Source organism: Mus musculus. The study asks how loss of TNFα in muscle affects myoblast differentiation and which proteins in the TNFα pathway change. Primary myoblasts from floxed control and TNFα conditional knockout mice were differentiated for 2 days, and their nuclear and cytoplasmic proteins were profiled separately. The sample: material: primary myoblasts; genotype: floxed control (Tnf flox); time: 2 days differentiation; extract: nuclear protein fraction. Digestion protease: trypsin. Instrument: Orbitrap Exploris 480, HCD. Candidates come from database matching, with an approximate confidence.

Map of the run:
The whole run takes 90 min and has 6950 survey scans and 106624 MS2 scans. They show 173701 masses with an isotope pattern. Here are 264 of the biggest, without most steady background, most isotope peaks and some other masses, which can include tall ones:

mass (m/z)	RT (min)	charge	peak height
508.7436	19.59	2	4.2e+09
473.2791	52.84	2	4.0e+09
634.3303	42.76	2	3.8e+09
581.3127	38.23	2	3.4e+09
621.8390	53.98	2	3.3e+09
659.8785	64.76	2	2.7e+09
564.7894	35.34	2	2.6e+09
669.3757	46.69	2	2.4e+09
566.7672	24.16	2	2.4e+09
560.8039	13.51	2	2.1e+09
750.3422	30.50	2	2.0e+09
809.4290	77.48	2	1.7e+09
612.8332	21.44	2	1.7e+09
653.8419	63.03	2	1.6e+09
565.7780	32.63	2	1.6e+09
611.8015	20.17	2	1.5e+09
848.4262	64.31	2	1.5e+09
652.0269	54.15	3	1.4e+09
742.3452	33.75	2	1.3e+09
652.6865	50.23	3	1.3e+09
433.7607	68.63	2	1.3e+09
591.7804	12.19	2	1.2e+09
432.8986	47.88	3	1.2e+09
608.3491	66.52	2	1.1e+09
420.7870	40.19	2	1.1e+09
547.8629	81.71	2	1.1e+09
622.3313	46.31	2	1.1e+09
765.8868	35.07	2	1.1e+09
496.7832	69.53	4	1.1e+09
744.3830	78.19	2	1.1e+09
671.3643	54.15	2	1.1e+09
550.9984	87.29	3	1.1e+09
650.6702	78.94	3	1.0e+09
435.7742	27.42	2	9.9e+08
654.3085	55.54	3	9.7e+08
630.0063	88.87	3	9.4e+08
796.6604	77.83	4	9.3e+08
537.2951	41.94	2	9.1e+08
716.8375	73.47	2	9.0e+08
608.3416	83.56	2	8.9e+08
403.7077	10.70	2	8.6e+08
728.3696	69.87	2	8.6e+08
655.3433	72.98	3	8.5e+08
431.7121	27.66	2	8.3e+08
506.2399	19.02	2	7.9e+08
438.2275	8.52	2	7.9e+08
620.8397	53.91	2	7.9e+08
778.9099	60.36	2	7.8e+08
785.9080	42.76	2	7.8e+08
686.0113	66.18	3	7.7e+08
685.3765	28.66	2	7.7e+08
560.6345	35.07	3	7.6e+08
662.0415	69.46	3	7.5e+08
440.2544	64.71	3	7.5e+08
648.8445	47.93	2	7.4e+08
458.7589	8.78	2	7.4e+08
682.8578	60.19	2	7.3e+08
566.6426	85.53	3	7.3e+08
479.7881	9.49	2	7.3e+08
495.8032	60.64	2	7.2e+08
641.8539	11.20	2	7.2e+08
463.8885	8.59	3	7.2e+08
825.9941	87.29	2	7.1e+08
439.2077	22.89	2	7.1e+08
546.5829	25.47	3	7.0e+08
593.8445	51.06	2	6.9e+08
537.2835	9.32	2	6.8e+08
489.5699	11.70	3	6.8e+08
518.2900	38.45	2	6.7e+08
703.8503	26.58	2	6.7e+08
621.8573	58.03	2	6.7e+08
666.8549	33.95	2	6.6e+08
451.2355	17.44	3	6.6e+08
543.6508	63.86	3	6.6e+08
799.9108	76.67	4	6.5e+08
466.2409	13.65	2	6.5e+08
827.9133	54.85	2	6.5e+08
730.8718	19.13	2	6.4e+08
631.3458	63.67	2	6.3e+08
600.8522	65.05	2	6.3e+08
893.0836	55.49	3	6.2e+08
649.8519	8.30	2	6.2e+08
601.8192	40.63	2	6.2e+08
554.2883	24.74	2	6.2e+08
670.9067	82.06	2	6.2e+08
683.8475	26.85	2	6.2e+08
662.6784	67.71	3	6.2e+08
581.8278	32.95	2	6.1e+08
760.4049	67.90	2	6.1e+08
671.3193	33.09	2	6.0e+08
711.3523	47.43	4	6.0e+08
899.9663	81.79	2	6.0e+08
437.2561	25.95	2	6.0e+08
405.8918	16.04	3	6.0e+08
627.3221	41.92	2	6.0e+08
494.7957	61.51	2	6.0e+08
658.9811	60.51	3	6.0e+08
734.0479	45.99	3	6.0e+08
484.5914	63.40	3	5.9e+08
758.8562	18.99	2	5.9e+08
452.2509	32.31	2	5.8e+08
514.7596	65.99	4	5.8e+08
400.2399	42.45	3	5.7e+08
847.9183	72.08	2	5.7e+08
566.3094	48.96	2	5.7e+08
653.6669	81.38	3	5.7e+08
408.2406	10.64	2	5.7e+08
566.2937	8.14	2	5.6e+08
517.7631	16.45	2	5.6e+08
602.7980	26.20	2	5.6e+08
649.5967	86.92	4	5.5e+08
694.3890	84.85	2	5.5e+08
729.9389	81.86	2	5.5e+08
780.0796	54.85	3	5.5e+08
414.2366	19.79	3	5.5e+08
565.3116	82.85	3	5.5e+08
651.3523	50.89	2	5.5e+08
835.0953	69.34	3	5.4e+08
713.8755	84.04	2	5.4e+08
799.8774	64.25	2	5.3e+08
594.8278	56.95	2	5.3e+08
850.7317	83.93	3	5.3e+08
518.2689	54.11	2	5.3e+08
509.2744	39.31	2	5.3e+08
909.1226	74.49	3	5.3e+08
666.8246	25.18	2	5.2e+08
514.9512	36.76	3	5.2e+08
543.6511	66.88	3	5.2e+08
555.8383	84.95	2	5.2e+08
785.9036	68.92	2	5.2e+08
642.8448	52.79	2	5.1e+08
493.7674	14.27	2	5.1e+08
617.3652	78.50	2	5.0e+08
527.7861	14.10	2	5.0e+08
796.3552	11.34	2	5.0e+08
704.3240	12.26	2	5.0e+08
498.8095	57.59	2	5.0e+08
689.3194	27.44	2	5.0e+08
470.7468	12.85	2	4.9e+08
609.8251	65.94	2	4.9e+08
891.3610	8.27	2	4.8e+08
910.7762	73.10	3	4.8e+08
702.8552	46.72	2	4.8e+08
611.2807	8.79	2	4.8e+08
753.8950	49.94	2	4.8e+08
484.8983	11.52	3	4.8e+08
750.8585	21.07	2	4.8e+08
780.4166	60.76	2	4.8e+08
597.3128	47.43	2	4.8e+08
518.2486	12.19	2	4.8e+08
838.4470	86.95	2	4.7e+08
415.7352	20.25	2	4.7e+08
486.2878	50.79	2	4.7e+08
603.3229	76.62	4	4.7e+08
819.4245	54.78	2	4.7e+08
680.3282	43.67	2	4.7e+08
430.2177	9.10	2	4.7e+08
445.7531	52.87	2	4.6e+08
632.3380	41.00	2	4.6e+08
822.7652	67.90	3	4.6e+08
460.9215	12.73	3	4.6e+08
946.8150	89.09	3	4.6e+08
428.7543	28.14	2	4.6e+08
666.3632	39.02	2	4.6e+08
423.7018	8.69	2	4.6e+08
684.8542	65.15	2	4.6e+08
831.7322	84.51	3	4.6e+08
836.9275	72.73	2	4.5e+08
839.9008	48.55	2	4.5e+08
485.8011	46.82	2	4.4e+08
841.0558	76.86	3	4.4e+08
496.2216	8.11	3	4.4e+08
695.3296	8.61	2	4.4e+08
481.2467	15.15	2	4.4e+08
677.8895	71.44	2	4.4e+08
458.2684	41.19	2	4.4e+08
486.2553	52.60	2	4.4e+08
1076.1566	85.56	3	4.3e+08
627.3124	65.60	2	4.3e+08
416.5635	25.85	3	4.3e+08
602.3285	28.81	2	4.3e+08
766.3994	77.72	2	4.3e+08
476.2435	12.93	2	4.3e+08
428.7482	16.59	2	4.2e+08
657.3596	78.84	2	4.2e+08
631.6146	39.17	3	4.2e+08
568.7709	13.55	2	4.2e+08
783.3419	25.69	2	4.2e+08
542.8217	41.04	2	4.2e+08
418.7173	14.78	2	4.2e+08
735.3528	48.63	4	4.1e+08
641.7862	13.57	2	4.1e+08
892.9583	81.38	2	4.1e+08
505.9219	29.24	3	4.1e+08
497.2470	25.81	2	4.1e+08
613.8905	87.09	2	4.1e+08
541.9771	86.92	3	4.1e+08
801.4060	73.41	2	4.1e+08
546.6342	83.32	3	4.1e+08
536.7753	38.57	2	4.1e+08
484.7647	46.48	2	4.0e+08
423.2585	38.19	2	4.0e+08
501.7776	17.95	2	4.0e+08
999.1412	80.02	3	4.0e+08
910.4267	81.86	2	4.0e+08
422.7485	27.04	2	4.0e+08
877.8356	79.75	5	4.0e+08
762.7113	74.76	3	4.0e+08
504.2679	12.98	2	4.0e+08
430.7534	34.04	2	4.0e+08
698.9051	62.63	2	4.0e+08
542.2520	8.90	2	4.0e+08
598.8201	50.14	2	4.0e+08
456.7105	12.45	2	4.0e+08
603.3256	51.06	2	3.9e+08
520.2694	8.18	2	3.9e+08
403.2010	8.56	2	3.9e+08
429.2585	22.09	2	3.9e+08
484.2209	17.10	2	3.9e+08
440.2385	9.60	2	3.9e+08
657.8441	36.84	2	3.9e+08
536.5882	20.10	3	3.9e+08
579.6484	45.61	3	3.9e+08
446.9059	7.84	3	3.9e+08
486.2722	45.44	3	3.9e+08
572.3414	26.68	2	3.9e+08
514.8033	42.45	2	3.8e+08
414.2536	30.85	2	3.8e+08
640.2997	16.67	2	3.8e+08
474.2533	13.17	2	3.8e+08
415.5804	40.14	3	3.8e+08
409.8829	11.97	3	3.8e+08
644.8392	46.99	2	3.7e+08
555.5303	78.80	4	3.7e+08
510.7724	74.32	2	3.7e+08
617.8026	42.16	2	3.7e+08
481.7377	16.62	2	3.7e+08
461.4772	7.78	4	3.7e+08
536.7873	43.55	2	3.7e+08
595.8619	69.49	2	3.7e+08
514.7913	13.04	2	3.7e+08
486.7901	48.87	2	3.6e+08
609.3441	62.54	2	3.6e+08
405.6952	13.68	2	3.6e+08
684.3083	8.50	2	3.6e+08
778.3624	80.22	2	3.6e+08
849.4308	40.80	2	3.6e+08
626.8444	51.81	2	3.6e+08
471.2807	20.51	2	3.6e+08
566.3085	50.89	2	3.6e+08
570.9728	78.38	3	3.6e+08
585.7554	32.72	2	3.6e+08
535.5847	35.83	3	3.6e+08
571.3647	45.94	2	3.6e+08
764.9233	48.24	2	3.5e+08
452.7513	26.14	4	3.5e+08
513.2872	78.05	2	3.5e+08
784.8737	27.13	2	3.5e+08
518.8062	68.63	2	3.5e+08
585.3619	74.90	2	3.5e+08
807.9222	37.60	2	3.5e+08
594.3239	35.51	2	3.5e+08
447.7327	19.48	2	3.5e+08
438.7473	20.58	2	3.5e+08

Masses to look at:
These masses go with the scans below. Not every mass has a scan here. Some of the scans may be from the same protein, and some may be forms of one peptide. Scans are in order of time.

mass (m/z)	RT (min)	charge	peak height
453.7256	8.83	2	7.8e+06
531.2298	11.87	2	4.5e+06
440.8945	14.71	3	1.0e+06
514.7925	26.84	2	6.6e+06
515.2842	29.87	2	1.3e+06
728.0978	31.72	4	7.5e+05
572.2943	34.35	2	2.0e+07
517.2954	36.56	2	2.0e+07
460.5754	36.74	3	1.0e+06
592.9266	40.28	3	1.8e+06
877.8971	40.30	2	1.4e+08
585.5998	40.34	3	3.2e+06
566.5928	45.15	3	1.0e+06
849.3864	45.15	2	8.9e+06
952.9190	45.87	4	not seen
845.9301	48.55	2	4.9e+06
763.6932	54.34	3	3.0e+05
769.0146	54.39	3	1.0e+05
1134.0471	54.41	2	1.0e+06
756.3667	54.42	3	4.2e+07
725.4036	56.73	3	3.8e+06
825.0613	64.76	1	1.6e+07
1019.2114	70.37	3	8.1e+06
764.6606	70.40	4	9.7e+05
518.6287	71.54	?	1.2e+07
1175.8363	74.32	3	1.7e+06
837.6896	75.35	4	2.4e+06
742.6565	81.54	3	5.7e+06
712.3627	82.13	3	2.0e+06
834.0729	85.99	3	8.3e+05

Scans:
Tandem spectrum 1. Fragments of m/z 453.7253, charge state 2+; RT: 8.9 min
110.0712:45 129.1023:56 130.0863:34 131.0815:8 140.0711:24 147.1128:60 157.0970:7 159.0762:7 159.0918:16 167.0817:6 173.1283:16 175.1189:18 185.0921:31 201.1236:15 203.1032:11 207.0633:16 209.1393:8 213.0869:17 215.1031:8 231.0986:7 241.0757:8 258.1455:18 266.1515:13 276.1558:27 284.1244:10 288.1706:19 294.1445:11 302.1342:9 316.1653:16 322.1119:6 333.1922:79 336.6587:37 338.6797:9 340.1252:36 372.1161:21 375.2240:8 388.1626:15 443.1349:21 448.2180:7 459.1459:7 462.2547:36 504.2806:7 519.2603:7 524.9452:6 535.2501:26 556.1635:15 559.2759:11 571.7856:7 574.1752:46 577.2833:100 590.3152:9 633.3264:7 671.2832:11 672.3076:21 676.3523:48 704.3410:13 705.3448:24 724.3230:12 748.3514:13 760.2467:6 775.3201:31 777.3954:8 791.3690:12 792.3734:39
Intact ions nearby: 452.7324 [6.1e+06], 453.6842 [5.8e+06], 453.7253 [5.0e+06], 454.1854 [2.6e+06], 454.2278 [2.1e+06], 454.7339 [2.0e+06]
Annotation: 147.11 [y1]; 276.16 [y2]; 375.22 [y3]; 462.25 [y4]; 577.28 [y5]; 676.35 [y6]; 338.68 [y6++]; 777.40 [y7]; 231.10 [b2]; 129.10 [y1-H2O]; 130.09 [y1-NH3]; 258.15 [y2-H2O]; 559.28 [y5-H2O]; 213.09 [b2-H2O]; 203.10 [a2]; 284.12 [int VDS-H2O]; 302.13 [int VDS]
Top hit: ETVDSVEK (0.99)
From: Laminin subunit beta-1 (Lamb1, P02469)

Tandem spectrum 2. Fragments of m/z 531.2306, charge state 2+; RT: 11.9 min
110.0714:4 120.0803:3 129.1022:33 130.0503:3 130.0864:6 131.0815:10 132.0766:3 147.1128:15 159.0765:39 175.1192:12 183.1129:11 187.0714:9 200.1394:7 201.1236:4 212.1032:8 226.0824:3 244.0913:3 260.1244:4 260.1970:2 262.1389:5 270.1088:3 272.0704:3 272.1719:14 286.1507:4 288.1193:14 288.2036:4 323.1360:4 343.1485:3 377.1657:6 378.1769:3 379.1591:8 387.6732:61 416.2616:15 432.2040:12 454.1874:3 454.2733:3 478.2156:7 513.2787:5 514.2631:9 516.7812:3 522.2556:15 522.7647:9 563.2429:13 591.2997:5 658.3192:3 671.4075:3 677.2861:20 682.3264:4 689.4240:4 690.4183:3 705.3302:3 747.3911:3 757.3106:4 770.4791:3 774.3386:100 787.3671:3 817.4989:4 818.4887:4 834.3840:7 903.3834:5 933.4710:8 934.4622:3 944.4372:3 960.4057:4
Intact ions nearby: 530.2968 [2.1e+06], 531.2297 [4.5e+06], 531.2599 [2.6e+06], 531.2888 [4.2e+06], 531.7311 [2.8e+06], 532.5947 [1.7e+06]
Annotation: 175.12 [y1]; 272.17 [y2]; 432.20 [y3]; 563.24 [y4]; 677.29 [y5]; 774.34 [y6]; 387.67 [y6++]; 903.38 [y7]; 960.41 [y8]; 159.08 [b2]; 288.12 [b3]; 757.31 [y6-NH3]; 379.16 [y6-NH3++]; 270.11 [b3-H2O]; 131.08 [a2]; 260.12 [a3]; 187.07 [int GE]; 212.10 [int PN]
Top hit: TGEPNMC[Carbamidomethyl]PR (0.99)
From: Cysteine-rich protein 2 (Crip2, Q9DCT8)

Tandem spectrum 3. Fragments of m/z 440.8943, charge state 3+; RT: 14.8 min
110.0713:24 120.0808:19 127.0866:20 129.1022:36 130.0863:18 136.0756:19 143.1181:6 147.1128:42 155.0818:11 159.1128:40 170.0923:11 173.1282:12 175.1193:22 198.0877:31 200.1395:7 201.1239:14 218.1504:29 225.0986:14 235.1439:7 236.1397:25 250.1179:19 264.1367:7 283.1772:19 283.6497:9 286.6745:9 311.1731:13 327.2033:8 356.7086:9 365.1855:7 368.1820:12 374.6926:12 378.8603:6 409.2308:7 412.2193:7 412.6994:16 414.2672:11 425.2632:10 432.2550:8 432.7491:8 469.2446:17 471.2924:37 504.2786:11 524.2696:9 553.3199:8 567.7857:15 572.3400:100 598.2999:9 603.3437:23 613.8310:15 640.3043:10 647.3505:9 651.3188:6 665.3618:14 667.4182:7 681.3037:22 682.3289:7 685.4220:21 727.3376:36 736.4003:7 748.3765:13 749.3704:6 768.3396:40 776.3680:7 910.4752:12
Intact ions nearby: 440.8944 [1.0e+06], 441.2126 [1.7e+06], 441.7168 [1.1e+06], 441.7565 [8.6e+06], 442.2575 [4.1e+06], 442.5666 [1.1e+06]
Annotation: 175.12 [y1]; 425.26 [y3]; 553.32 [y4]; 910.48 [y7]; 524.27 [y8++]; 567.79 [y9++]; 378.86 [y9+++]; 159.11 [a2]; 110.07 [imm(H)]
Top hit: SVSHDLEQLHR (0.99)
From: TAF6-like RNA polymerase II p300/CBP-associated factor-associated factor 65 kDa subunit 6L (Taf6l, Q8R2K4)

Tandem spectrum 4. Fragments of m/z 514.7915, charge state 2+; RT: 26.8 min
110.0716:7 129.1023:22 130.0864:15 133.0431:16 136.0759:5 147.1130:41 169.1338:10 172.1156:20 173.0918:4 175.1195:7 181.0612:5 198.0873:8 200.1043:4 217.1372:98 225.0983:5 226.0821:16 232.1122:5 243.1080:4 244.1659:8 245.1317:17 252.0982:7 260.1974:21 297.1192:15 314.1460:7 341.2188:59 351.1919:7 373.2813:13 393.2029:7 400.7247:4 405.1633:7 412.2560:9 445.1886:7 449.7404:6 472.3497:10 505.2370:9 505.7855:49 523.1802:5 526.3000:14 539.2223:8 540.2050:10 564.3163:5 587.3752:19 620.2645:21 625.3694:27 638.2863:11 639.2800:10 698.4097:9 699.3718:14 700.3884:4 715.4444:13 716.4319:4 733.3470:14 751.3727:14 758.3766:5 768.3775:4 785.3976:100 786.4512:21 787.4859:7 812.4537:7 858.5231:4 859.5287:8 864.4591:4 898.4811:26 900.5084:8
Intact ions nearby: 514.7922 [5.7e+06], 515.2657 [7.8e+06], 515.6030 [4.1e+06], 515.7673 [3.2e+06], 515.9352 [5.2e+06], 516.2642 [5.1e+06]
Annotation: 147.11 [y1]; 260.20 [y2]; 373.28 [y3]; 472.35 [y4]; 587.38 [y5]; 900.51 [y8]; 243.11 [b2]; 314.15 [b3]; 129.10 [y1-H2O]; 130.09 [y1-NH3]; 698.41 [y6-NH3]; 225.10 [b2-H2O]; 226.08 [b2-NH3]; 297.12 [b3-NH3]; 539.22 [b5-H2O]; 540.21 [b5-NH3]; 638.29 [b6-H2O]; 639.28 [b6-NH3]; 751.37 [b7-H2O]; 864.46 [b8-H2O]; 505.79 [precursor-H2O++]
Top hit: QNAQDVLLK (0.99)
From: Laminin subunit beta-1 (Lamb1, P02469)
Apparently also in the isolation window: MLC[Carbamidomethyl]VNAPPK, 2+, precursor 515.27. Ions: 244.17 [y2]; 245.13 [b2]; 341.22 [y3]; 405.16 [b3]; 412.26 [y4]; 526.30 [y5]; 625.37 [y6]; 785.40 [y7]; 898.48 [y8]

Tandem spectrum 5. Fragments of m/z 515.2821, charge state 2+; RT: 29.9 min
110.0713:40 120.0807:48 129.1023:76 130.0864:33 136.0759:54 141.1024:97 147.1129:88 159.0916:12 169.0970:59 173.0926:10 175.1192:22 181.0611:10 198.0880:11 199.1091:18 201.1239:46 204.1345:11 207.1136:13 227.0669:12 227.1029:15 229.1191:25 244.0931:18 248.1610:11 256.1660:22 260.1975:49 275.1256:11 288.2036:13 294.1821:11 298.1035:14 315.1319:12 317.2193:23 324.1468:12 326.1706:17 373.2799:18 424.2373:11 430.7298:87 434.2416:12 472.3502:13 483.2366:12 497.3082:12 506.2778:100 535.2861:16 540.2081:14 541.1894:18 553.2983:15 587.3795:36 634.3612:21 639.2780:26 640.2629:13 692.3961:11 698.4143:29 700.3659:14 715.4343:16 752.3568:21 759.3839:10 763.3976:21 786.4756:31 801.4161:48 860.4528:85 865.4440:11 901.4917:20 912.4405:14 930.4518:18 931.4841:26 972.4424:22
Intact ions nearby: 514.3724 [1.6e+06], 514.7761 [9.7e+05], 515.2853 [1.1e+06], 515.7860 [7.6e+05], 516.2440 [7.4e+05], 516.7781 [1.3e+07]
Relative to scan 4, the neutral mass is about 0.98 Da heavier. The peaks in common include scan 4's y1, y2, y3, y4 and y5. Shifted by that mass: scan 4's b2 to 244.09, b3 to 315.13, y8 to 901.49.
Annotation: 147.11 [y1]; 260.20 [y2]; 373.28 [y3]; 472.35 [y4]; 587.38 [y5]; 715.43 [y6]; 786.48 [y7]; 901.49 [y8]; 244.09 [b2]; 315.13 [b3]; 129.10 [y1-H2O]; 130.09 [y1-NH3]; 698.41 [y6-NH3]; 227.07 [b2-NH3]; 298.10 [b3-NH3]; 540.21 [b5-H2O]; 541.19 [b5-NH3]; 639.28 [b6-H2O]; 640.26 [b6-NH3]; 752.36 [b7-H2O]; 865.44 [b8-H2O]; 506.28 [precursor-H2O++]
Top hit: QN[Deamidated]AQDVLLK (0.99)
From: Laminin subunit beta-1 (Lamb1, P02469)

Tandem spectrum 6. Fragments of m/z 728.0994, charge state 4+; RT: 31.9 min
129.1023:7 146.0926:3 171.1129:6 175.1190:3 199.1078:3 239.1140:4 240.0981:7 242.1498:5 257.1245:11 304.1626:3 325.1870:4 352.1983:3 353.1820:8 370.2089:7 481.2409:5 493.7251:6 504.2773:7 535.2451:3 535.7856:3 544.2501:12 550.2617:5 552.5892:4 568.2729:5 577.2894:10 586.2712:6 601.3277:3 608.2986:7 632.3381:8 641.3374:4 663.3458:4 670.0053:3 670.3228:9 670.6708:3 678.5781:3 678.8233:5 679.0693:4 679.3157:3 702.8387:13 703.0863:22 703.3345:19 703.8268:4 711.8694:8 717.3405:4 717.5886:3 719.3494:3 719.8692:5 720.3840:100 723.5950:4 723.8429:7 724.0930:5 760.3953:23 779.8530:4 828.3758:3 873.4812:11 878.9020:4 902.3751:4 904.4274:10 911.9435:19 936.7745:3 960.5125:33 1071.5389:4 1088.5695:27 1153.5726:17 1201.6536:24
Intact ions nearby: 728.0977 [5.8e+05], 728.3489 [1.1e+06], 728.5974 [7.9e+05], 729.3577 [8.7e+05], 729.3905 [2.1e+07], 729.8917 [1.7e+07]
Annotation: 1153.57 [y10]; 577.29 [y10++]; 641.34 [y11++]; 911.94 [y15++]; 608.30 [y15+++]; 670.01 [y17+++]; 904.43 [y24+++]; 936.77 [y25+++]; 702.84 [y25++++]; 199.11 [b2]; 902.38 [b9]; 544.25 [b11++]; 878.90 [b16++]; 586.27 [b16+++]; 129.10 [y1-H2O]; 632.34 [y11-H2O++]; 535.25 [b11-H2O++]; 171.11 [a2]; 723.60 [precursor-H2O++++]; 723.84 [precursor-NH3++++]; 703.09 [y25++++ iso1]; 703.33 [y25++++ iso2]; 724.09 [precursor-NH3++++ iso1]
Top hit: TPGGHAEHDGKPFC[Carbamidomethyl]HKPC[Carbamidomethyl]YATLFGPK (0.60)
From: Cysteine-rich protein 2 (Crip2, Q9DCT8), if the peptide is right

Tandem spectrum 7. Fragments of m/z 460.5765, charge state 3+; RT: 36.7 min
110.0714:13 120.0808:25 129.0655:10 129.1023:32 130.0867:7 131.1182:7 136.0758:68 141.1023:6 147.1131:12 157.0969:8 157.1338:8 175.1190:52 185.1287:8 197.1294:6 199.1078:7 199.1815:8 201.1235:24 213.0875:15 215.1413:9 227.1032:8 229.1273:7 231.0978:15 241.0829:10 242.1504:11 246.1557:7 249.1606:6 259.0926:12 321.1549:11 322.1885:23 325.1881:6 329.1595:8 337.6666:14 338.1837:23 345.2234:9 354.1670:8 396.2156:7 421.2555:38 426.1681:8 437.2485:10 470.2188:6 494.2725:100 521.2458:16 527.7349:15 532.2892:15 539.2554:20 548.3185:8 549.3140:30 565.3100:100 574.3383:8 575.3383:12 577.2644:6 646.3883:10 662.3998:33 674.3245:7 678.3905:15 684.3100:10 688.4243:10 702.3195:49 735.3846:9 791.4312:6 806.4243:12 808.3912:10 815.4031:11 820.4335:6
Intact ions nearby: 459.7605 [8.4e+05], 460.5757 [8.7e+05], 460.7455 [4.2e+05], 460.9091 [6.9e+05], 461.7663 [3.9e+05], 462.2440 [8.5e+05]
Annotation: 175.12 [y1]; 338.18 [y2]; 437.25 [y3]; 494.27 [y4]; 565.31 [y5]; 678.39 [y6]; 426.17 [b4]; 539.26 [b5]; 702.32 [b6]; 815.40 [b7]; 321.15 [y2-NH3]; 521.25 [b5-H2O]; 684.31 [b6-H2O]; 674.32 [a6]; 129.07 [int AG]; 129.10 [int GV-CO]; 157.10 [int GV]; 157.13 [int LA-CO]; 185.13 [int LA]; 201.12 [int SL]; 242.15 [int LAG]; 110.07 [imm(H)]; 136.08 [imm(Y)]
Top hit: NSHSLYLAGVYR (0.99)
From: Coatomer subunit gamma-2 (Copg2, Q9QXK3)

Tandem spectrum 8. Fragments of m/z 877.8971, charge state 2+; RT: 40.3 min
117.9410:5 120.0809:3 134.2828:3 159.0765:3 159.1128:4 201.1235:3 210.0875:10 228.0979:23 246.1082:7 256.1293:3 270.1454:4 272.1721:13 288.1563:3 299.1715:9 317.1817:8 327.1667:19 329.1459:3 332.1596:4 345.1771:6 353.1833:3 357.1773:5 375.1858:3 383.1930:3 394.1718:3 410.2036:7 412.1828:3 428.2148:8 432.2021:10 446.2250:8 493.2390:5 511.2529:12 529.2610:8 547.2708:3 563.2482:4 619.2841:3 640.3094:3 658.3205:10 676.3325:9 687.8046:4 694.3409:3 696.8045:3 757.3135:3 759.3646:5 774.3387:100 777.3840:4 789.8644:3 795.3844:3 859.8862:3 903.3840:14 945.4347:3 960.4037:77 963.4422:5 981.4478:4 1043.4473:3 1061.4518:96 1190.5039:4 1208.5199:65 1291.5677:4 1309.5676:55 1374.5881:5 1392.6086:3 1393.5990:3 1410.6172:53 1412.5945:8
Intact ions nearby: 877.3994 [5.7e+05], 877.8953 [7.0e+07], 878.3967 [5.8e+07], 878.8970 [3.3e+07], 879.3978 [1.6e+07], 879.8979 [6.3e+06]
Relative to scan 2, the neutral mass is about 693.33 Da heavier. Recurring here: scan 2's y2, y3, y4, y6, y7 and y8. Moved by the same mass: scan 2's b3 to 981.45 (b10 here).
Annotation: 272.17 [y2]; 432.20 [y3]; 563.25 [y4]; 774.34 [y6]; 903.38 [y7]; 960.40 [y8]; 1061.45 [y9]; 1208.52 [y10]; 1309.57 [y11]; 1410.62 [y12]; 159.08 [b2]; 246.11 [b3]; 345.18 [b4]; 446.23 [b5]; 547.27 [b6]; 694.34 [b7]; 795.38 [b8]; 981.45 [b10]; 757.31 [y6-NH3]; 1043.45 [y9-H2O]; 1190.50 [y10-H2O]; 1291.57 [y11-H2O]; 1392.61 [y12-H2O]; 1393.60 [y12-NH3]; 696.80 [y12-H2O++]; 228.10 [b3-H2O]; 327.17 [b4-H2O]; 428.21 [b5-H2O]; 529.26 [b6-H2O]; 676.33 [b7-H2O]; 777.38 [b8-H2O]; 963.44 [b10-H2O]; 317.18 [a4]; 201.12 [int VT]; 270.15 [int SVT-H2O]; 288.16 [int SVT]; 375.19 [int SSVT]; 120.08 [imm(F)]
Top hit: ASSVTTFTGEPNMC[Carbamidomethyl]PR (0.99)
From: Cysteine-rich protein 2 (Crip2, Q9DCT8)

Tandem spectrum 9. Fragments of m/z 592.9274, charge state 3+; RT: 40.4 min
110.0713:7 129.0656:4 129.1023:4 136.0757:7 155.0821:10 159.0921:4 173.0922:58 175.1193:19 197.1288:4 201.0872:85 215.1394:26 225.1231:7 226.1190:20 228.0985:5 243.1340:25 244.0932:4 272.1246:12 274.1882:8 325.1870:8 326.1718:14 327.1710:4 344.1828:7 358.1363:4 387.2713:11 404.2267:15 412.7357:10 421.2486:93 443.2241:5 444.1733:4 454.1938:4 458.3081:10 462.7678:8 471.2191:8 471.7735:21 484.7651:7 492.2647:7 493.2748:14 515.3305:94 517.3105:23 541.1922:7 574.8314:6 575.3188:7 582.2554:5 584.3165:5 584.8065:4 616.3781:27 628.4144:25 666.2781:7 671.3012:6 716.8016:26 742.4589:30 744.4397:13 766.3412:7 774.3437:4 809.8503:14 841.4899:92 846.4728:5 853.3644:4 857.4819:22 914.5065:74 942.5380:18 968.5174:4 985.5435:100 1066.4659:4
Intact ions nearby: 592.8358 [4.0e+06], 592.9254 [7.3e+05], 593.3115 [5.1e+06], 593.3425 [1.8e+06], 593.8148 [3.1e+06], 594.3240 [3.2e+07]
Annotation: 175.12 [y1]; 774.34 [y6]; 666.28 [y11++]; 716.80 [y12++]; 766.34 [y13++]; 809.85 [y14++]; 853.36 [y15++]; 228.10 [b3-H2O]; 327.17 [b4-H2O]
Top hit: ASSVTTFTGEPNMC[Carbamidomethyl]PR with a sodium ion in place of a proton (+21.982 Da); the site is not settled (0.40)
From: Cysteine-rich protein 2 (Crip2, Q9DCT8), if the peptide is right

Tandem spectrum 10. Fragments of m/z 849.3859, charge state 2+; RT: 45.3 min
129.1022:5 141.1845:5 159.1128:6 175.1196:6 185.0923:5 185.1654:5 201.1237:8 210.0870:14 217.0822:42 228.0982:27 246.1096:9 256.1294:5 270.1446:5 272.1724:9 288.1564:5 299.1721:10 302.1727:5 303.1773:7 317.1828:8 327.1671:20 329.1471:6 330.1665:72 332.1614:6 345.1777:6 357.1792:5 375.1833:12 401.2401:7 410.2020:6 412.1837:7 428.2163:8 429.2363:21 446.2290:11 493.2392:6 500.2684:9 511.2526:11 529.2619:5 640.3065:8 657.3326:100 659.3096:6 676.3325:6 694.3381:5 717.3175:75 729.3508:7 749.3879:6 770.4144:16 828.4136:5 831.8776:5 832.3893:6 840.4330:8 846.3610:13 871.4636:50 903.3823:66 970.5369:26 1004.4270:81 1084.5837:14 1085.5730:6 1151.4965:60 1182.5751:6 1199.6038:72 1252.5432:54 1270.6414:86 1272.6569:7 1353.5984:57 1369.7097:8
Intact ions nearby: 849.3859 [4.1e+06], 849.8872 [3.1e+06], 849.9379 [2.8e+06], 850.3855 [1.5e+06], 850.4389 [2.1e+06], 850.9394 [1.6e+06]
Against scan 8, this peptide measures about 57.02 Da lighter. Recurring here: scan 8's b3, b4, b5, b7 and y2. Shifted by that mass: that scan's y3 to 375.18, y6 to 717.32, y7 to 846.36, y8 to 903.38, y9 to 1004.43.
Annotation: 175.12 [y1]; 272.17 [y2]; 375.18 [y3]; 717.32 [y6]; 846.36 [y7]; 903.38 [y8]; 1004.43 [y9]; 1151.50 [y10]; 1252.54 [y11]; 1353.60 [y12]; 246.11 [b3]; 345.18 [b4]; 446.23 [b5]; 694.34 [b7]; 228.10 [b3-H2O]; 327.17 [b4-H2O]; 428.22 [b5-H2O]; 529.26 [b6-H2O]; 676.33 [b7-H2O]; 317.18 [a4]; 201.12 [int VT]; 270.14 [int SVT-H2O]; 288.16 [int SVT]; 302.17 [int VTT]
Top hit: ASSVTTFTGEPNMCPR (0.99)
From: Cysteine-rich protein 2 (Crip2, Q9DCT8)

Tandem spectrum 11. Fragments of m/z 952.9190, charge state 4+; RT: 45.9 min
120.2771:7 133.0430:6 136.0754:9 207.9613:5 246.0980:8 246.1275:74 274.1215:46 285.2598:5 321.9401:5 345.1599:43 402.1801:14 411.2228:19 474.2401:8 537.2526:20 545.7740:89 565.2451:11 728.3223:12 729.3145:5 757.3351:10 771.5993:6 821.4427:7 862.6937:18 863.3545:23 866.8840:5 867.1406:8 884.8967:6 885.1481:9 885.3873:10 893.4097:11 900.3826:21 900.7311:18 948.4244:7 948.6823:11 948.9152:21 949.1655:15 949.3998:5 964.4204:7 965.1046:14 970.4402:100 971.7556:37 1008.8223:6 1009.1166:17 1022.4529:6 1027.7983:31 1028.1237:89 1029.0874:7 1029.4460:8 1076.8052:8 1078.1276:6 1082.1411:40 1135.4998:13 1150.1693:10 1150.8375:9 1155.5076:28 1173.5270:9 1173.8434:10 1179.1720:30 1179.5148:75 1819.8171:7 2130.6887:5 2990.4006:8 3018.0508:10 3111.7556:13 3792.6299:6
Annotation: 821.44 [y7]; 411.22 [y7++]; 545.77 [y10++]; 1135.50 [y19++]; 757.34 [y19+++]; 862.69 [y23+++]; 900.38 [y24+++]; 970.44 [y26+++]; 1027.80 [y28+++]; 1082.14 [y29+++]; 1155.51 [y31+++]; 866.88 [y31++++]; 1179.17 [y32+++]; 274.12 [b2]; 345.16 [b3]; 402.18 [b4]; 565.25 [b5]; 537.25 [y10-NH3++]; 133.04 [a1]; 246.13 [a2]; 948.42 [precursor-H2O++++]; 136.08 [imm(Y)]; 867.14 [y31++++ iso1]; 948.68 [precursor-H2O++++ iso1]; 1028.12 [y28+++ iso1]; 1179.51 [y32+++ iso1]
Top hit: C[Carbamidomethyl]LAGYYGDPIIGSGDHC[Carbamidomethyl]RPC[Carbamidomethyl]PC[Carbamidomethyl]PDGPDSGRQFAR (0.90)
From: Laminin subunit beta-1 (Lamb1, P02469)

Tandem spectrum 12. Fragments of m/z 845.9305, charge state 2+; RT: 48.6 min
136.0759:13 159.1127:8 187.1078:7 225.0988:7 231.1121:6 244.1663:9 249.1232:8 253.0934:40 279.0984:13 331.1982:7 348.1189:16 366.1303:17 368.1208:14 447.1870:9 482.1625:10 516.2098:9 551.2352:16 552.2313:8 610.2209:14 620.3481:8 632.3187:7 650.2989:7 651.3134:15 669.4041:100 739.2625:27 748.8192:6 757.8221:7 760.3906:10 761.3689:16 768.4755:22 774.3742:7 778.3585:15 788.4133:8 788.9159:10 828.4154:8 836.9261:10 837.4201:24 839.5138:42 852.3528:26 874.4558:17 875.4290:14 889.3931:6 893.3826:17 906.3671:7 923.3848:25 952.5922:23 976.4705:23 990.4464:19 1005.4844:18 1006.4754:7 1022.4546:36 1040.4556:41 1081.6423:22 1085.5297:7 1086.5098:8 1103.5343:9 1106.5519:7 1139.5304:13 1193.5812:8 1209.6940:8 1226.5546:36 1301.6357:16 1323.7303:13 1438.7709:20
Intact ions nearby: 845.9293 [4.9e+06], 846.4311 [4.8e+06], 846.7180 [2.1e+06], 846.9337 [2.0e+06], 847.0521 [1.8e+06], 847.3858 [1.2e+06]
Annotation: 669.40 [y6]; 768.48 [y7]; 839.51 [y8]; 952.59 [y9]; 1081.64 [y10]; 1209.69 [y11]; 1323.73 [y12]; 1438.77 [y13]; 788.41 [y14++]; 253.09 [b2]; 368.12 [b3]; 482.16 [b4]; 610.22 [b5]; 739.26 [b6]; 852.35 [b7]; 923.38 [b8]; 1022.45 [b9]; 906.37 [b8-NH3]; 225.10 [a2]; 836.93 [precursor-H2O++]; 837.42 [precursor-NH3++]; 788.92 [y14++ iso1]
Top hit: DHDNQEIAVPVANLR (0.99)
From: Nucleoplasmin-3 (Npm3, Q9CPP0)

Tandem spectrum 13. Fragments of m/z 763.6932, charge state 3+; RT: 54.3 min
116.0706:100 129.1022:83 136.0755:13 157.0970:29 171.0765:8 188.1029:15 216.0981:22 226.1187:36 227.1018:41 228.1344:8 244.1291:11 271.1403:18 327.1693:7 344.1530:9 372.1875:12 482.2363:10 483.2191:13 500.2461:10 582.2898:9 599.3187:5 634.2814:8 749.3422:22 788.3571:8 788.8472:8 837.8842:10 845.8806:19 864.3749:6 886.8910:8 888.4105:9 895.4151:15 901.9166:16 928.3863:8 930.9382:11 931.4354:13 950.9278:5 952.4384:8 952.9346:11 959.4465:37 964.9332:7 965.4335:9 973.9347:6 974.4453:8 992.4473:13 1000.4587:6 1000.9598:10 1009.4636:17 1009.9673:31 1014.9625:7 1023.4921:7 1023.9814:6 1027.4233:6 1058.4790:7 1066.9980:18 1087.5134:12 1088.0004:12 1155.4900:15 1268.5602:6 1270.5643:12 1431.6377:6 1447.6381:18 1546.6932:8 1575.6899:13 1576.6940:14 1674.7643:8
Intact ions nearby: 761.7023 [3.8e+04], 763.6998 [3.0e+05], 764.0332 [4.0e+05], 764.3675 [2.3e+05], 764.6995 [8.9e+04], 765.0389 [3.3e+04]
Annotation: 116.07 [y1]; 244.13 [y2]; 864.37 [y8]; 1270.56 [y11]; 1546.69 [y13]; 845.88 [y15++]; 895.42 [y16++]; 930.94 [y17++]; 959.45 [y18++]; 1009.97 [y19++]; 1067.00 [y20++]; 157.10 [b2]; 271.14 [b3]; 372.19 [b4]; 500.25 [b6]; 599.32 [b7]; 973.93 [b19++]; 1023.49 [b20++]; 1087.51 [b21++]; 226.12 [y2-H2O]; 227.10 [y2-NH3]; 974.45 [y9-H2O]; 886.89 [y16-NH3++]; 950.93 [y18-NH3++]; 1000.96 [y19-H2O++]; 1058.48 [y20-NH3++]; 482.24 [b6-H2O]; 483.22 [b6-NH3]; 582.29 [b7-NH3]; 888.41 [b10-H2O]; 964.93 [b19-H2O++]; 965.43 [b19-NH3++]; 1014.96 [b20-NH3++]; 129.10 [a2]; 188.10 [int NT-CO]; 216.10 [int NT]; 228.13 [int VQ]; 136.08 [imm(Y)]; 931.44 [y17++ iso1]
Top hit: GVNTGAVGSYIYDKDPEGTVQP with a sodium ion in place of a proton (+21.982 Da) (unlocalised) (0.90)
From: Cysteine-rich protein 2 (Crip2, Q9DCT8)

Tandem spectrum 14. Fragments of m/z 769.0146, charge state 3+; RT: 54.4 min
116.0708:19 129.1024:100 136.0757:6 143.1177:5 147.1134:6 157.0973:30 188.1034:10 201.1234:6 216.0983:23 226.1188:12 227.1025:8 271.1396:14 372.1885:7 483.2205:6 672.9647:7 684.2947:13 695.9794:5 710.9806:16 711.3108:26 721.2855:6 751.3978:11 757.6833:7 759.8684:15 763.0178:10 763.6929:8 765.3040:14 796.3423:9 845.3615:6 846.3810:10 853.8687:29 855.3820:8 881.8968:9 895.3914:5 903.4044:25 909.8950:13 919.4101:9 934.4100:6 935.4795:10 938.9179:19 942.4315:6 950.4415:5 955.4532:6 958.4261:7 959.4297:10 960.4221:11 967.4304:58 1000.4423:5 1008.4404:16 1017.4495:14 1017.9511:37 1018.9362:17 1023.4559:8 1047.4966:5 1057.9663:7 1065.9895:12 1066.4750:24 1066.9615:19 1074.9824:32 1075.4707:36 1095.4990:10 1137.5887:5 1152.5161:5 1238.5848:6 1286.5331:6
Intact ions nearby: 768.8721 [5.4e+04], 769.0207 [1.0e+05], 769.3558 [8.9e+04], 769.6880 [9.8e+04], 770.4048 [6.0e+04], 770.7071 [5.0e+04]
Annotation: 116.07 [y1]; 765.30 [y7]; 1008.44 [y9]; 1286.53 [y11]; 853.87 [y15++]; 903.40 [y16++]; 938.92 [y17++]; 967.43 [y18++]; 1017.95 [y19++]; 1074.98 [y20++]; 157.10 [b2]; 271.14 [b3]; 372.19 [b4]; 1095.50 [b21++]; 226.12 [y2-H2O]; 227.10 [y2-NH3]; 845.36 [y15-NH3++]; 958.43 [y18-H2O++]; 1065.99 [y20-H2O++]; 1066.48 [y20-NH3++]; 483.22 [b6-NH3]; 129.10 [a2]; 763.02 [precursor-H2O+++]; 188.10 [int NT-CO]; 201.12 [int TV]; 216.10 [int NT]; 136.08 [imm(Y)]
Top hit: GVNTGAVGSYIYDKDPEGTVQP plus a calcium ion in place of two protons (+37.947 Da), site not determined (0.40)
From: Cysteine-rich protein 2 (Crip2, Q9DCT8), if the peptide is right

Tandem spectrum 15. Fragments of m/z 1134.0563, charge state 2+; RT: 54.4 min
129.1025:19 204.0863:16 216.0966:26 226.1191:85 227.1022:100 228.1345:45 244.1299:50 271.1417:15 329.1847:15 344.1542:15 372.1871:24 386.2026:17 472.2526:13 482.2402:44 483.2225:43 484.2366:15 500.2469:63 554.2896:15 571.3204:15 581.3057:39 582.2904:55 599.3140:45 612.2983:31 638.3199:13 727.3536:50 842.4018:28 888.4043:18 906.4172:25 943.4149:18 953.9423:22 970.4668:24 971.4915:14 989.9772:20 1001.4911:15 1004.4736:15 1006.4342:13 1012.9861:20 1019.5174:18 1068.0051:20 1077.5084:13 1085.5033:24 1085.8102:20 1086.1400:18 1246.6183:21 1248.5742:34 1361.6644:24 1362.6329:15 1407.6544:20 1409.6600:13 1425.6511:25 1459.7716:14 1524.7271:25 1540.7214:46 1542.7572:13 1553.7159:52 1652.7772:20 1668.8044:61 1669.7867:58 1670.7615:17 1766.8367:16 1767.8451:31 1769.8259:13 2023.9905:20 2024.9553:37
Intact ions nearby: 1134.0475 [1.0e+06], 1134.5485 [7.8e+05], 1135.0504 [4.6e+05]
Relative to scan 13, this peptide measures about 21.96 Da lighter. Shared peaks include scan 13's b3, b4, b6, b7 and y2. Moved by the same mass: that scan's y8 to 842.40, y13 to 1524.73.
Annotation: 244.13 [y2]; 727.35 [y7]; 842.40 [y8]; 970.47 [y9]; 1085.50 [y10]; 1248.57 [y11]; 1361.66 [y12]; 1524.73 [y13]; 1668.80 [y15]; 1767.85 [y16]; 271.14 [b3]; 372.19 [b4]; 500.25 [b6]; 599.31 [b7]; 906.42 [b10]; 1019.52 [b11]; 1540.72 [b15]; 1766.84 [b17]; 2023.99 [b20]; 226.12 [y2-H2O]; 227.10 [y2-NH3]; 484.24 [y5-NH3]; 612.30 [y6-H2O]; 989.98 [y19-H2O++]; 482.24 [b6-H2O]; 483.22 [b6-NH3]; 581.31 [b7-H2O]; 582.29 [b7-NH3]; 638.32 [b8-H2O]; 888.40 [b10-H2O]; 1001.49 [b11-H2O]; 953.94 [b19-H2O++]; 1068.01 [b21-NH3++]; 129.10 [a2]; 472.25 [a6]; 571.32 [a7]; 216.10 [int NT]; 228.13 [int VQ]; 329.18 [int TVQ]; 344.15 [int NTGA]; 386.20 [int GTVQ]
Top hit: GVNTGAVGSYIYDKDPEGTVQP (0.90)
From: Cysteine-rich protein 2 (Crip2, Q9DCT8)

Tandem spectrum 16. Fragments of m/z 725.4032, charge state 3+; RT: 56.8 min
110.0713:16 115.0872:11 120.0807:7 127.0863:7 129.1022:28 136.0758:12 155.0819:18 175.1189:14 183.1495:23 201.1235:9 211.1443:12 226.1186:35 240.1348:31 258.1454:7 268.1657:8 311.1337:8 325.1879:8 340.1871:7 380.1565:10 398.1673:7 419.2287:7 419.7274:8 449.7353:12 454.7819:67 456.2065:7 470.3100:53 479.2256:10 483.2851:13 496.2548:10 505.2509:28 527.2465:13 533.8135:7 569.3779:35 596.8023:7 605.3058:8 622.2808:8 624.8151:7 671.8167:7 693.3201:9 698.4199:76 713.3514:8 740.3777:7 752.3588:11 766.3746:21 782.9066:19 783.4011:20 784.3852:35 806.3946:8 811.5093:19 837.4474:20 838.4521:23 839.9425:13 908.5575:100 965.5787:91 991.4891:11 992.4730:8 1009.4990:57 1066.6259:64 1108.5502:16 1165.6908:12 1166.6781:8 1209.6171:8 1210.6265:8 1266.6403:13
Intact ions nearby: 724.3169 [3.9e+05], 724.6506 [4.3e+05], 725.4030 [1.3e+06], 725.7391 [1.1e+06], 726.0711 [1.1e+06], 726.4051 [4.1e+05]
Annotation: 175.12 [y1]; 470.31 [y4]; 569.38 [y5]; 698.42 [y6]; 811.51 [y7]; 908.56 [y8]; 454.78 [y8++]; 965.58 [y9]; 483.29 [y9++]; 1066.63 [y10]; 533.81 [y10++]; 1165.69 [y11]; 258.15 [b2]; 713.35 [b6]; 784.39 [b7]; 1009.50 [b9]; 505.25 [b9++]; 1108.55 [b10]; 1209.62 [b11]; 605.31 [b11++]; 1266.64 [b12]; 240.13 [b2-H2O]; 766.37 [b7-H2O]; 991.49 [b9-H2O]; 992.47 [b9-NH3]; 596.80 [b11-NH3++]; 624.82 [b12-H2O++]; 127.09 [int GP-CO]; 155.08 [int GP]; 183.15 [int PI-CO]; 201.12 [int VT]; 211.14 [int PI]; 226.12 [int PQ]; 268.17 [int GPI]; 325.19 [int PQV]; 340.19 [int PIE]; 456.21 [int PQTE]; 527.25 [int PQTEA]; 1210.63 [b11 iso1]
Top hit: EKPQTEAPQVTGPIEVPVVR (0.99)
From: Cysteine-rich protein 2 (Crip2, Q9DCT8)

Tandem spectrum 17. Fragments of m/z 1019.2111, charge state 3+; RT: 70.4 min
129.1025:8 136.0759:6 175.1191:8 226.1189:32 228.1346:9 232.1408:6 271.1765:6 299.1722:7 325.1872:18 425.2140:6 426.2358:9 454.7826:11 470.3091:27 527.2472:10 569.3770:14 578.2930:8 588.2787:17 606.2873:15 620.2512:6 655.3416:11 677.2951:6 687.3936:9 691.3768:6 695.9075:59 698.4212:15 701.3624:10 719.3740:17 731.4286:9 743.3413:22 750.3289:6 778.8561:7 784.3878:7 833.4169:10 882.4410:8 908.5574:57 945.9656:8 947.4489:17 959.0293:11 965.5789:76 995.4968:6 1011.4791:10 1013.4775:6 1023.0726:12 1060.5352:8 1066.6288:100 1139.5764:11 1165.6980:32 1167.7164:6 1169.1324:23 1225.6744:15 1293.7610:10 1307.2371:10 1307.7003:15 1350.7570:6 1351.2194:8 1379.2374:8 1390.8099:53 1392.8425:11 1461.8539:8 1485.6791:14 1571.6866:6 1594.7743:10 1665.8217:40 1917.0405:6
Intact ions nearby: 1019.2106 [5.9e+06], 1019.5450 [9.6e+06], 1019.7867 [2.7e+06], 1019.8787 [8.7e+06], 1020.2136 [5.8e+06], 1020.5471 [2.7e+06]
Compared with scan 16, the neutral mass is about 881.42 Da heavier. The peaks in common include scan 16's y4, y5, y6, y8, y8++, y9, y10 and y11. Shifted by that mass, divided by the ion's charge: scan 16's b2 to 1139.58 (b11 here), b6 to 1594.77 (b15 here), b7 to 1665.82 (b16 here), b9++ to 945.97 (b18++ here).
Annotation: 175.12 [y1]; 470.31 [y4]; 569.38 [y5]; 698.42 [y6]; 908.56 [y8]; 454.78 [y8++]; 965.58 [y9]; 1066.63 [y10]; 1165.70 [y11]; 1293.76 [y12]; 1390.81 [y13]; 695.91 [y13++]; 1461.85 [y14]; 731.43 [y14++]; 1917.04 [y18]; 959.03 [y18++]; 1023.07 [y19++]; 1169.13 [y21++]; 1225.67 [y22++]; 1379.24 [y25++]; 228.13 [b3]; 299.17 [b4]; 606.29 [b7]; 719.37 [b8]; 882.44 [b9]; 1011.48 [b10]; 1139.58 [b11]; 1594.77 [b15]; 1665.82 [b16]; 833.42 [b16++]; 945.97 [b18++]; 995.50 [b19++]; 687.39 [y13-NH3++]; 425.21 [b6-H2O]; 588.28 [b7-H2O]; 701.36 [b8-H2O]; 271.18 [a4]; 578.29 [a7]; 691.38 [a8]; 226.12 [int PQ]; 325.19 [int PQV]; 426.24 [int PQVT]; 527.25 [int SYIY]; 136.08 [imm(Y)]
Top hit: IGGAGSYIYEKPQTEAPQVTGPIEVPVVR (0.99)
From: Cysteine-rich protein 2 (Crip2, Q9DCT8)

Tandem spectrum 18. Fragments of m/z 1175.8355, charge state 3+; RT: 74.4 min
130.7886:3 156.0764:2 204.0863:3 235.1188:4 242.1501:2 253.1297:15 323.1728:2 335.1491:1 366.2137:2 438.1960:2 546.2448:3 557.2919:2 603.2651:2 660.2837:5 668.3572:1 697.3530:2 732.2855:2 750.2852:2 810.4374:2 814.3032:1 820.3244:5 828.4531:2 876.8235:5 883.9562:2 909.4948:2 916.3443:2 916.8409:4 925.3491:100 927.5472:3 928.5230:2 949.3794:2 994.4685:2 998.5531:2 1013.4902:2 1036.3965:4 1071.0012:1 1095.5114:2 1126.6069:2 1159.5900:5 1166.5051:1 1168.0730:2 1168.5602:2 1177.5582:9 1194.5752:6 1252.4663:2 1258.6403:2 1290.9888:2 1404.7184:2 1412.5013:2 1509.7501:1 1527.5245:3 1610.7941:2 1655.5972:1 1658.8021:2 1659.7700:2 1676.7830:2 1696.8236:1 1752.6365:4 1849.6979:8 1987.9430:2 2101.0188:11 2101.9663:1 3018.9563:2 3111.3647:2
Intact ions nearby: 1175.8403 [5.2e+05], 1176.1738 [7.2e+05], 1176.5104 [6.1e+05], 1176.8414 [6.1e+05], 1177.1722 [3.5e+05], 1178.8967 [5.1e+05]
Annotation: 335.15 [y2]; 546.24 [y4]; 603.27 [y5]; 660.28 [y6]; 820.32 [y7]; 1036.40 [y9]; 1252.47 [y11]; 1412.50 [y12]; 1527.52 [y13]; 1655.60 [y15]; 1752.64 [y16]; 876.82 [y16++]; 1849.70 [y17]; 925.35 [y17++]; 242.15 [b2]; 557.29 [b5]; 828.45 [b8]; 998.55 [b10]; 1126.61 [b11]; 1676.78 [b16]; 916.34 [y17-H2O++]; 916.84 [y17-NH3++]; 1290.99 [y24-H2O++]; 810.44 [b8-H2O]; 909.49 [b9-H2O]; 1658.80 [b16-H2O]; 1659.77 [b16-NH3]; 323.17 [int PPGA]; 438.20 [int PPGAD]
Top hit: LQSLDLSAVAQMTC[Carbamidomethyl]GTPPGADC[Carbamidomethyl]SESEC[Carbamidomethyl]GGPNC[Carbamidomethyl]R (0.99)
From: Laminin subunit beta-1 (Lamb1, P02469)

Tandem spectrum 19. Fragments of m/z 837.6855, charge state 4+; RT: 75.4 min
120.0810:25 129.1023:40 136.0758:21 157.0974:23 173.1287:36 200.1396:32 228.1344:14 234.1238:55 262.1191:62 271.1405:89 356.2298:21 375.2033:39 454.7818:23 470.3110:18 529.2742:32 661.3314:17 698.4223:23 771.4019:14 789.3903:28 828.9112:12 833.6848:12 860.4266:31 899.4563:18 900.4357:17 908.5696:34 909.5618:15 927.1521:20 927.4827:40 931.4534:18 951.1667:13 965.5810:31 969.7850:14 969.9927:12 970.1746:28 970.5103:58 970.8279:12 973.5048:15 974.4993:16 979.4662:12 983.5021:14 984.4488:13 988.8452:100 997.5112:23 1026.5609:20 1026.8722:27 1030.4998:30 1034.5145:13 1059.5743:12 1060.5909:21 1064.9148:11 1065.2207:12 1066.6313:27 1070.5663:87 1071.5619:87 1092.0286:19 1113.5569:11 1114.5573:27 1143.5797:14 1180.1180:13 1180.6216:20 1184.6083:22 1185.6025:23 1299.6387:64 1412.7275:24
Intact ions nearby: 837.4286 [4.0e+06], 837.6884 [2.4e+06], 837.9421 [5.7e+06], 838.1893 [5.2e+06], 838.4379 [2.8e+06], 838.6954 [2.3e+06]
Annotation: 470.31 [y4]; 698.42 [y6]; 908.57 [y8]; 454.78 [y8++]; 965.58 [y9]; 1066.63 [y10]; 1180.12 [y21++]; 927.15 [y25+++]; 988.85 [y28+++]; 157.10 [b2]; 271.14 [b3]; 828.91 [b16++]; 979.47 [b19++]; 1092.03 [b21++]; 356.23 [y3-NH3]; 129.10 [a2]; 228.13 [int IGG]; 136.08 [imm(Y)]; 927.48 [y25+++ iso1]; 1180.62 [y21++ iso1]
Top hit: GVNIGGAGSYIYEKPQTEAPQVTGPIEVPVVR with a sodium ion in place of a proton (+21.982 Da); the site is not settled (0.40)
From: Cysteine-rich protein 2 (Crip2, Q9DCT8), if the peptide is right

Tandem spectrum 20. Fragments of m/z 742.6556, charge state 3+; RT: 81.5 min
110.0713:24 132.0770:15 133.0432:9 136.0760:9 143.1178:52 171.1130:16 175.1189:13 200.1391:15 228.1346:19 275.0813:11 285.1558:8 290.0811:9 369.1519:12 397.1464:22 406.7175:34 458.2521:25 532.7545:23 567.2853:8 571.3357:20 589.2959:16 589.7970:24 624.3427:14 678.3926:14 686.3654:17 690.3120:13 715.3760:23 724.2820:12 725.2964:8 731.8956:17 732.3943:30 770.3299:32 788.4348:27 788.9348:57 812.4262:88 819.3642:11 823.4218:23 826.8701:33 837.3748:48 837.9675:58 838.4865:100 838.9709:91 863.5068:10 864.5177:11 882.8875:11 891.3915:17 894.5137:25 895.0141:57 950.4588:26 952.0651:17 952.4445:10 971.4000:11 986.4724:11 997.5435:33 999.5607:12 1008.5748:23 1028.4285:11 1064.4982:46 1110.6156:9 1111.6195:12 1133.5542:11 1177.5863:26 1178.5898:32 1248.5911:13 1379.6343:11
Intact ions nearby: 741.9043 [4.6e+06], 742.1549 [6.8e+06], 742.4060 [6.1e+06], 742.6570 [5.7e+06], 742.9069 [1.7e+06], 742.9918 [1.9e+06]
Annotation: 175.12 [y1]; 458.25 [y3]; 571.34 [y4]; 686.37 [y5]; 823.42 [y6]; 1133.55 [y8]; 567.29 [y8++]; 1248.59 [y9]; 1379.63 [y10]; 690.31 [y10++]; 770.33 [y11++]; 826.87 [y12++]; 891.39 [y13++]; 971.40 [y14++]; 1028.43 [y15++]; 171.11 [b2]; 285.16 [b3]; 882.89 [y13-NH3++]; 143.12 [a2]; 110.07 [imm(H)]; 133.04 [imm(C(cam))]; 136.08 [imm(Y)]
Top hit: GLNC[Carbamidomethyl]ELC[Carbamidomethyl]MDFYHDLPWR (0.99)
From: Laminin subunit beta-1 (Lamb1, P02469)

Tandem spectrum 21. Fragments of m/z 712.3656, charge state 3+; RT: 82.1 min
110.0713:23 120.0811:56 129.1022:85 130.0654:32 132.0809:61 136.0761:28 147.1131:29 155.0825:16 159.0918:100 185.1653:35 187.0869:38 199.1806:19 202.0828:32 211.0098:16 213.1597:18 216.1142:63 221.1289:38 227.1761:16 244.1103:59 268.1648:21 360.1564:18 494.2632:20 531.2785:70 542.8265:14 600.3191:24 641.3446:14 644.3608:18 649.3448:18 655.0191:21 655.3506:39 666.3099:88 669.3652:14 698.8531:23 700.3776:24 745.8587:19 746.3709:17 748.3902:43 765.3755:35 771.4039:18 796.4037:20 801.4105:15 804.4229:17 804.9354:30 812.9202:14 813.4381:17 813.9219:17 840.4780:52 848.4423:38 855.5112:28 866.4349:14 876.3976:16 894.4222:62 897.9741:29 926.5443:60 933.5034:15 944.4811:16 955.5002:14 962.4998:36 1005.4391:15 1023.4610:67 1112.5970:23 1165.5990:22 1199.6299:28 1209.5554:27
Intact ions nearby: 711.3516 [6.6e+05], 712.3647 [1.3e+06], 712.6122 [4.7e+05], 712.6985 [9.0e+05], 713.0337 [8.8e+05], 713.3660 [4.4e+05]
Annotation: 147.11 [y1]; 494.26 [y4]; 666.31 [y6]; 765.38 [y7]; 894.42 [y8]; 1023.46 [y9]; 1209.56 [y10]; 227.18 [b2]; 855.51 [b8]; 926.54 [b9]; 129.10 [y1-H2O]; 199.18 [a2]; 120.08 [imm(F)]; 159.09 [imm(W)]
Top hit: ILKPNFAAAWEEVGDAFEK (0.99)
From: Coatomer subunit gamma-2 (Copg2, Q9QXK3)

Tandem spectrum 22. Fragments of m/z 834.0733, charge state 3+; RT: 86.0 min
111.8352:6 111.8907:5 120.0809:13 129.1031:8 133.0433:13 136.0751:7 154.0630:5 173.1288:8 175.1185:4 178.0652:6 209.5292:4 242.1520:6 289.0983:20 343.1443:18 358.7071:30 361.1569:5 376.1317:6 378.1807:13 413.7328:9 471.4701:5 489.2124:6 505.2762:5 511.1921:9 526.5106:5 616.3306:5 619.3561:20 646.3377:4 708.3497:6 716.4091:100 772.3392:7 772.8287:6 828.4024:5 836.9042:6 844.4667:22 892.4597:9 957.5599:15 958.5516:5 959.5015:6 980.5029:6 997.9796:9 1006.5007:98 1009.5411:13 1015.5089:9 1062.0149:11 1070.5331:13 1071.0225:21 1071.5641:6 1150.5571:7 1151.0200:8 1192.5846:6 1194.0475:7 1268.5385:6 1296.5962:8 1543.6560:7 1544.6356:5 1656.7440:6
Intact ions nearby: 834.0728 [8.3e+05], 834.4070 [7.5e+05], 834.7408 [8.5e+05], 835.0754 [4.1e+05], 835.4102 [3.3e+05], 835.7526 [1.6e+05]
Annotation: 175.12 [y1]; 619.36 [y5]; 716.41 [y6]; 358.71 [y6++]; 844.47 [y7]; 957.56 [y8]; 892.46 [y15++]; 1006.50 [y17++]; 1070.53 [y18++]; 1150.56 [y19++]; 1194.05 [y20++]; 361.16 [b3]; 489.21 [b4]; 1268.54 [b11]; 1543.66 [b13]; 1656.74 [b14]; 505.28 [y4-NH3]; 413.73 [y7-H2O++]; 997.98 [y17-NH3++]; 1062.01 [y18-NH3++]; 343.14 [b3-H2O]; 173.13 [a2]; 828.40 [precursor-NH3+++]; 242.15 [int QL]; 289.10 [int C[Carbamidomethyl]Q]; 376.13 [int SC[Carbamidomethyl]Q]; 120.08 [imm(F)]; 133.04 [imm(C(cam))]
Top hit: LSC[Carbamidomethyl]QPMLSVDDFQLQPPVTFR and a sodium ion in place of a proton (+21.982 Da), position not fixed by the fragments (0.90)
From: Nucleoplasmin-3 (Npm3, Q9CPP0)

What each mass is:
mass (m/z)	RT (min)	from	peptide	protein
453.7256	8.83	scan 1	ETVDSVEK	Lamb1
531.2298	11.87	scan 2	TGEPNMC[Carbamidomethyl]PR	Crip2
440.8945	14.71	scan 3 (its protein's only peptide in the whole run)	SVSHDLEQLHR	Taf6l (rests on one peptide)
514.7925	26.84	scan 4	QNAQDVLLK	Lamb1
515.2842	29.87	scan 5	QN[Deamidated]AQDVLLK	Lamb1
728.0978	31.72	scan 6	TPGGHAEHDGKPFC[Carbamidomethyl]HKPC[Carbamidomethyl]YATLFGPK (uncertain)	Crip2, if the peptide is right
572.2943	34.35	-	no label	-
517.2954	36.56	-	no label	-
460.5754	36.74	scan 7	NSHSLYLAGVYR	Copg2
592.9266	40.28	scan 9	ASSVTTFTGEPNMC[Carbamidomethyl]PR with a sodium ion in place of a proton (+21.982 Da); the site is not settled (only a guess)	Crip2, if the peptide is right
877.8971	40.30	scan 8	ASSVTTFTGEPNMC[Carbamidomethyl]PR	Crip2
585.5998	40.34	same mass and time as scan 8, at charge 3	ASSVTTFTGEPNMC[Carbamidomethyl]PR	Crip2
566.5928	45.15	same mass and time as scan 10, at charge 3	ASSVTTFTGEPNMCPR	Crip2
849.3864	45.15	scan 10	ASSVTTFTGEPNMCPR	Crip2
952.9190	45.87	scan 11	C[Carbamidomethyl]LAGYYGDPIIGSGDHC[Carbamidomethyl]RPC[Carbamidomethyl]PC[Carbamidomethyl]PDGPDSGRQFAR	Lamb1
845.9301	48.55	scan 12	DHDNQEIAVPVANLR	Npm3
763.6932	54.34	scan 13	GVNTGAVGSYIYDKDPEGTVQP with a sodium ion in place of a proton (+21.982 Da); the site is not settled	Crip2
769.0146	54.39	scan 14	GVNTGAVGSYIYDKDPEGTVQP plus a calcium ion in place of two protons (+37.947 Da), site not determined (only a guess)	Crip2, if the peptide is right
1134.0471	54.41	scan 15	GVNTGAVGSYIYDKDPEGTVQP	Crip2
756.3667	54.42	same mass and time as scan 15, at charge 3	GVNTGAVGSYIYDKDPEGTVQP	Crip2
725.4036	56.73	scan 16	EKPQTEAPQVTGPIEVPVVR	Crip2
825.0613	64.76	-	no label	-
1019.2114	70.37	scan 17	IGGAGSYIYEKPQTEAPQVTGPIEVPVVR	Crip2
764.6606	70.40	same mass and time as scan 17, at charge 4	IGGAGSYIYEKPQTEAPQVTGPIEVPVVR	Crip2
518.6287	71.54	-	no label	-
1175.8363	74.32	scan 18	LQSLDLSAVAQMTC[Carbamidomethyl]GTPPGADC[Carbamidomethyl]SESEC[Carbamidomethyl]GGPNC[Carbamidomethyl]R	Lamb1
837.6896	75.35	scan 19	GVNIGGAGSYIYEKPQTEAPQVTGPIEVPVVR with a sodium ion in place of a proton (+21.982 Da); the site is not settled (only a guess)	Crip2, if the peptide is right
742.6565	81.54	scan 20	GLNC[Carbamidomethyl]ELC[Carbamidomethyl]MDFYHDLPWR	Lamb1
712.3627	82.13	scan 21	ILKPNFAAAWEEVGDAFEK	Copg2
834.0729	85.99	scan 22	LSC[Carbamidomethyl]QPMLSVDDFQLQPPVTFR + a sodium ion in place of a proton (+21.982 Da) (site open)	Npm3

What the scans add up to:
- Scans 1, 4, 5, 11, 18 and 20: 5 peptides of Laminin subunit beta-1 (Lamb1, P02469). These scans cover residues 306-322, 898-931, 1218-1225, 1385-1417 and 1477-1485 of its 1786 residues.
- Scans 2, 8, 10, 13, 15, 16 and 17: 5 peptides of Cysteine-rich protein 2 (Crip2, Q9DCT8). These scans cover residues 69-97, 113-128 and 187-208 of its 208 residues. Scans 6, 9, 14 and 19 may belong here too.
- Scans 7 and 21: 2 peptides of Coatomer subunit gamma-2 (Copg2, Q9QXK3). These scans cover residues 764-782 and 821-832 of its 871 residues.
- Scans 12 and 22: 2 peptides of Nucleoplasmin-3 (Npm3, Q9CPP0). These scans cover residues 88-123 of its 175 residues.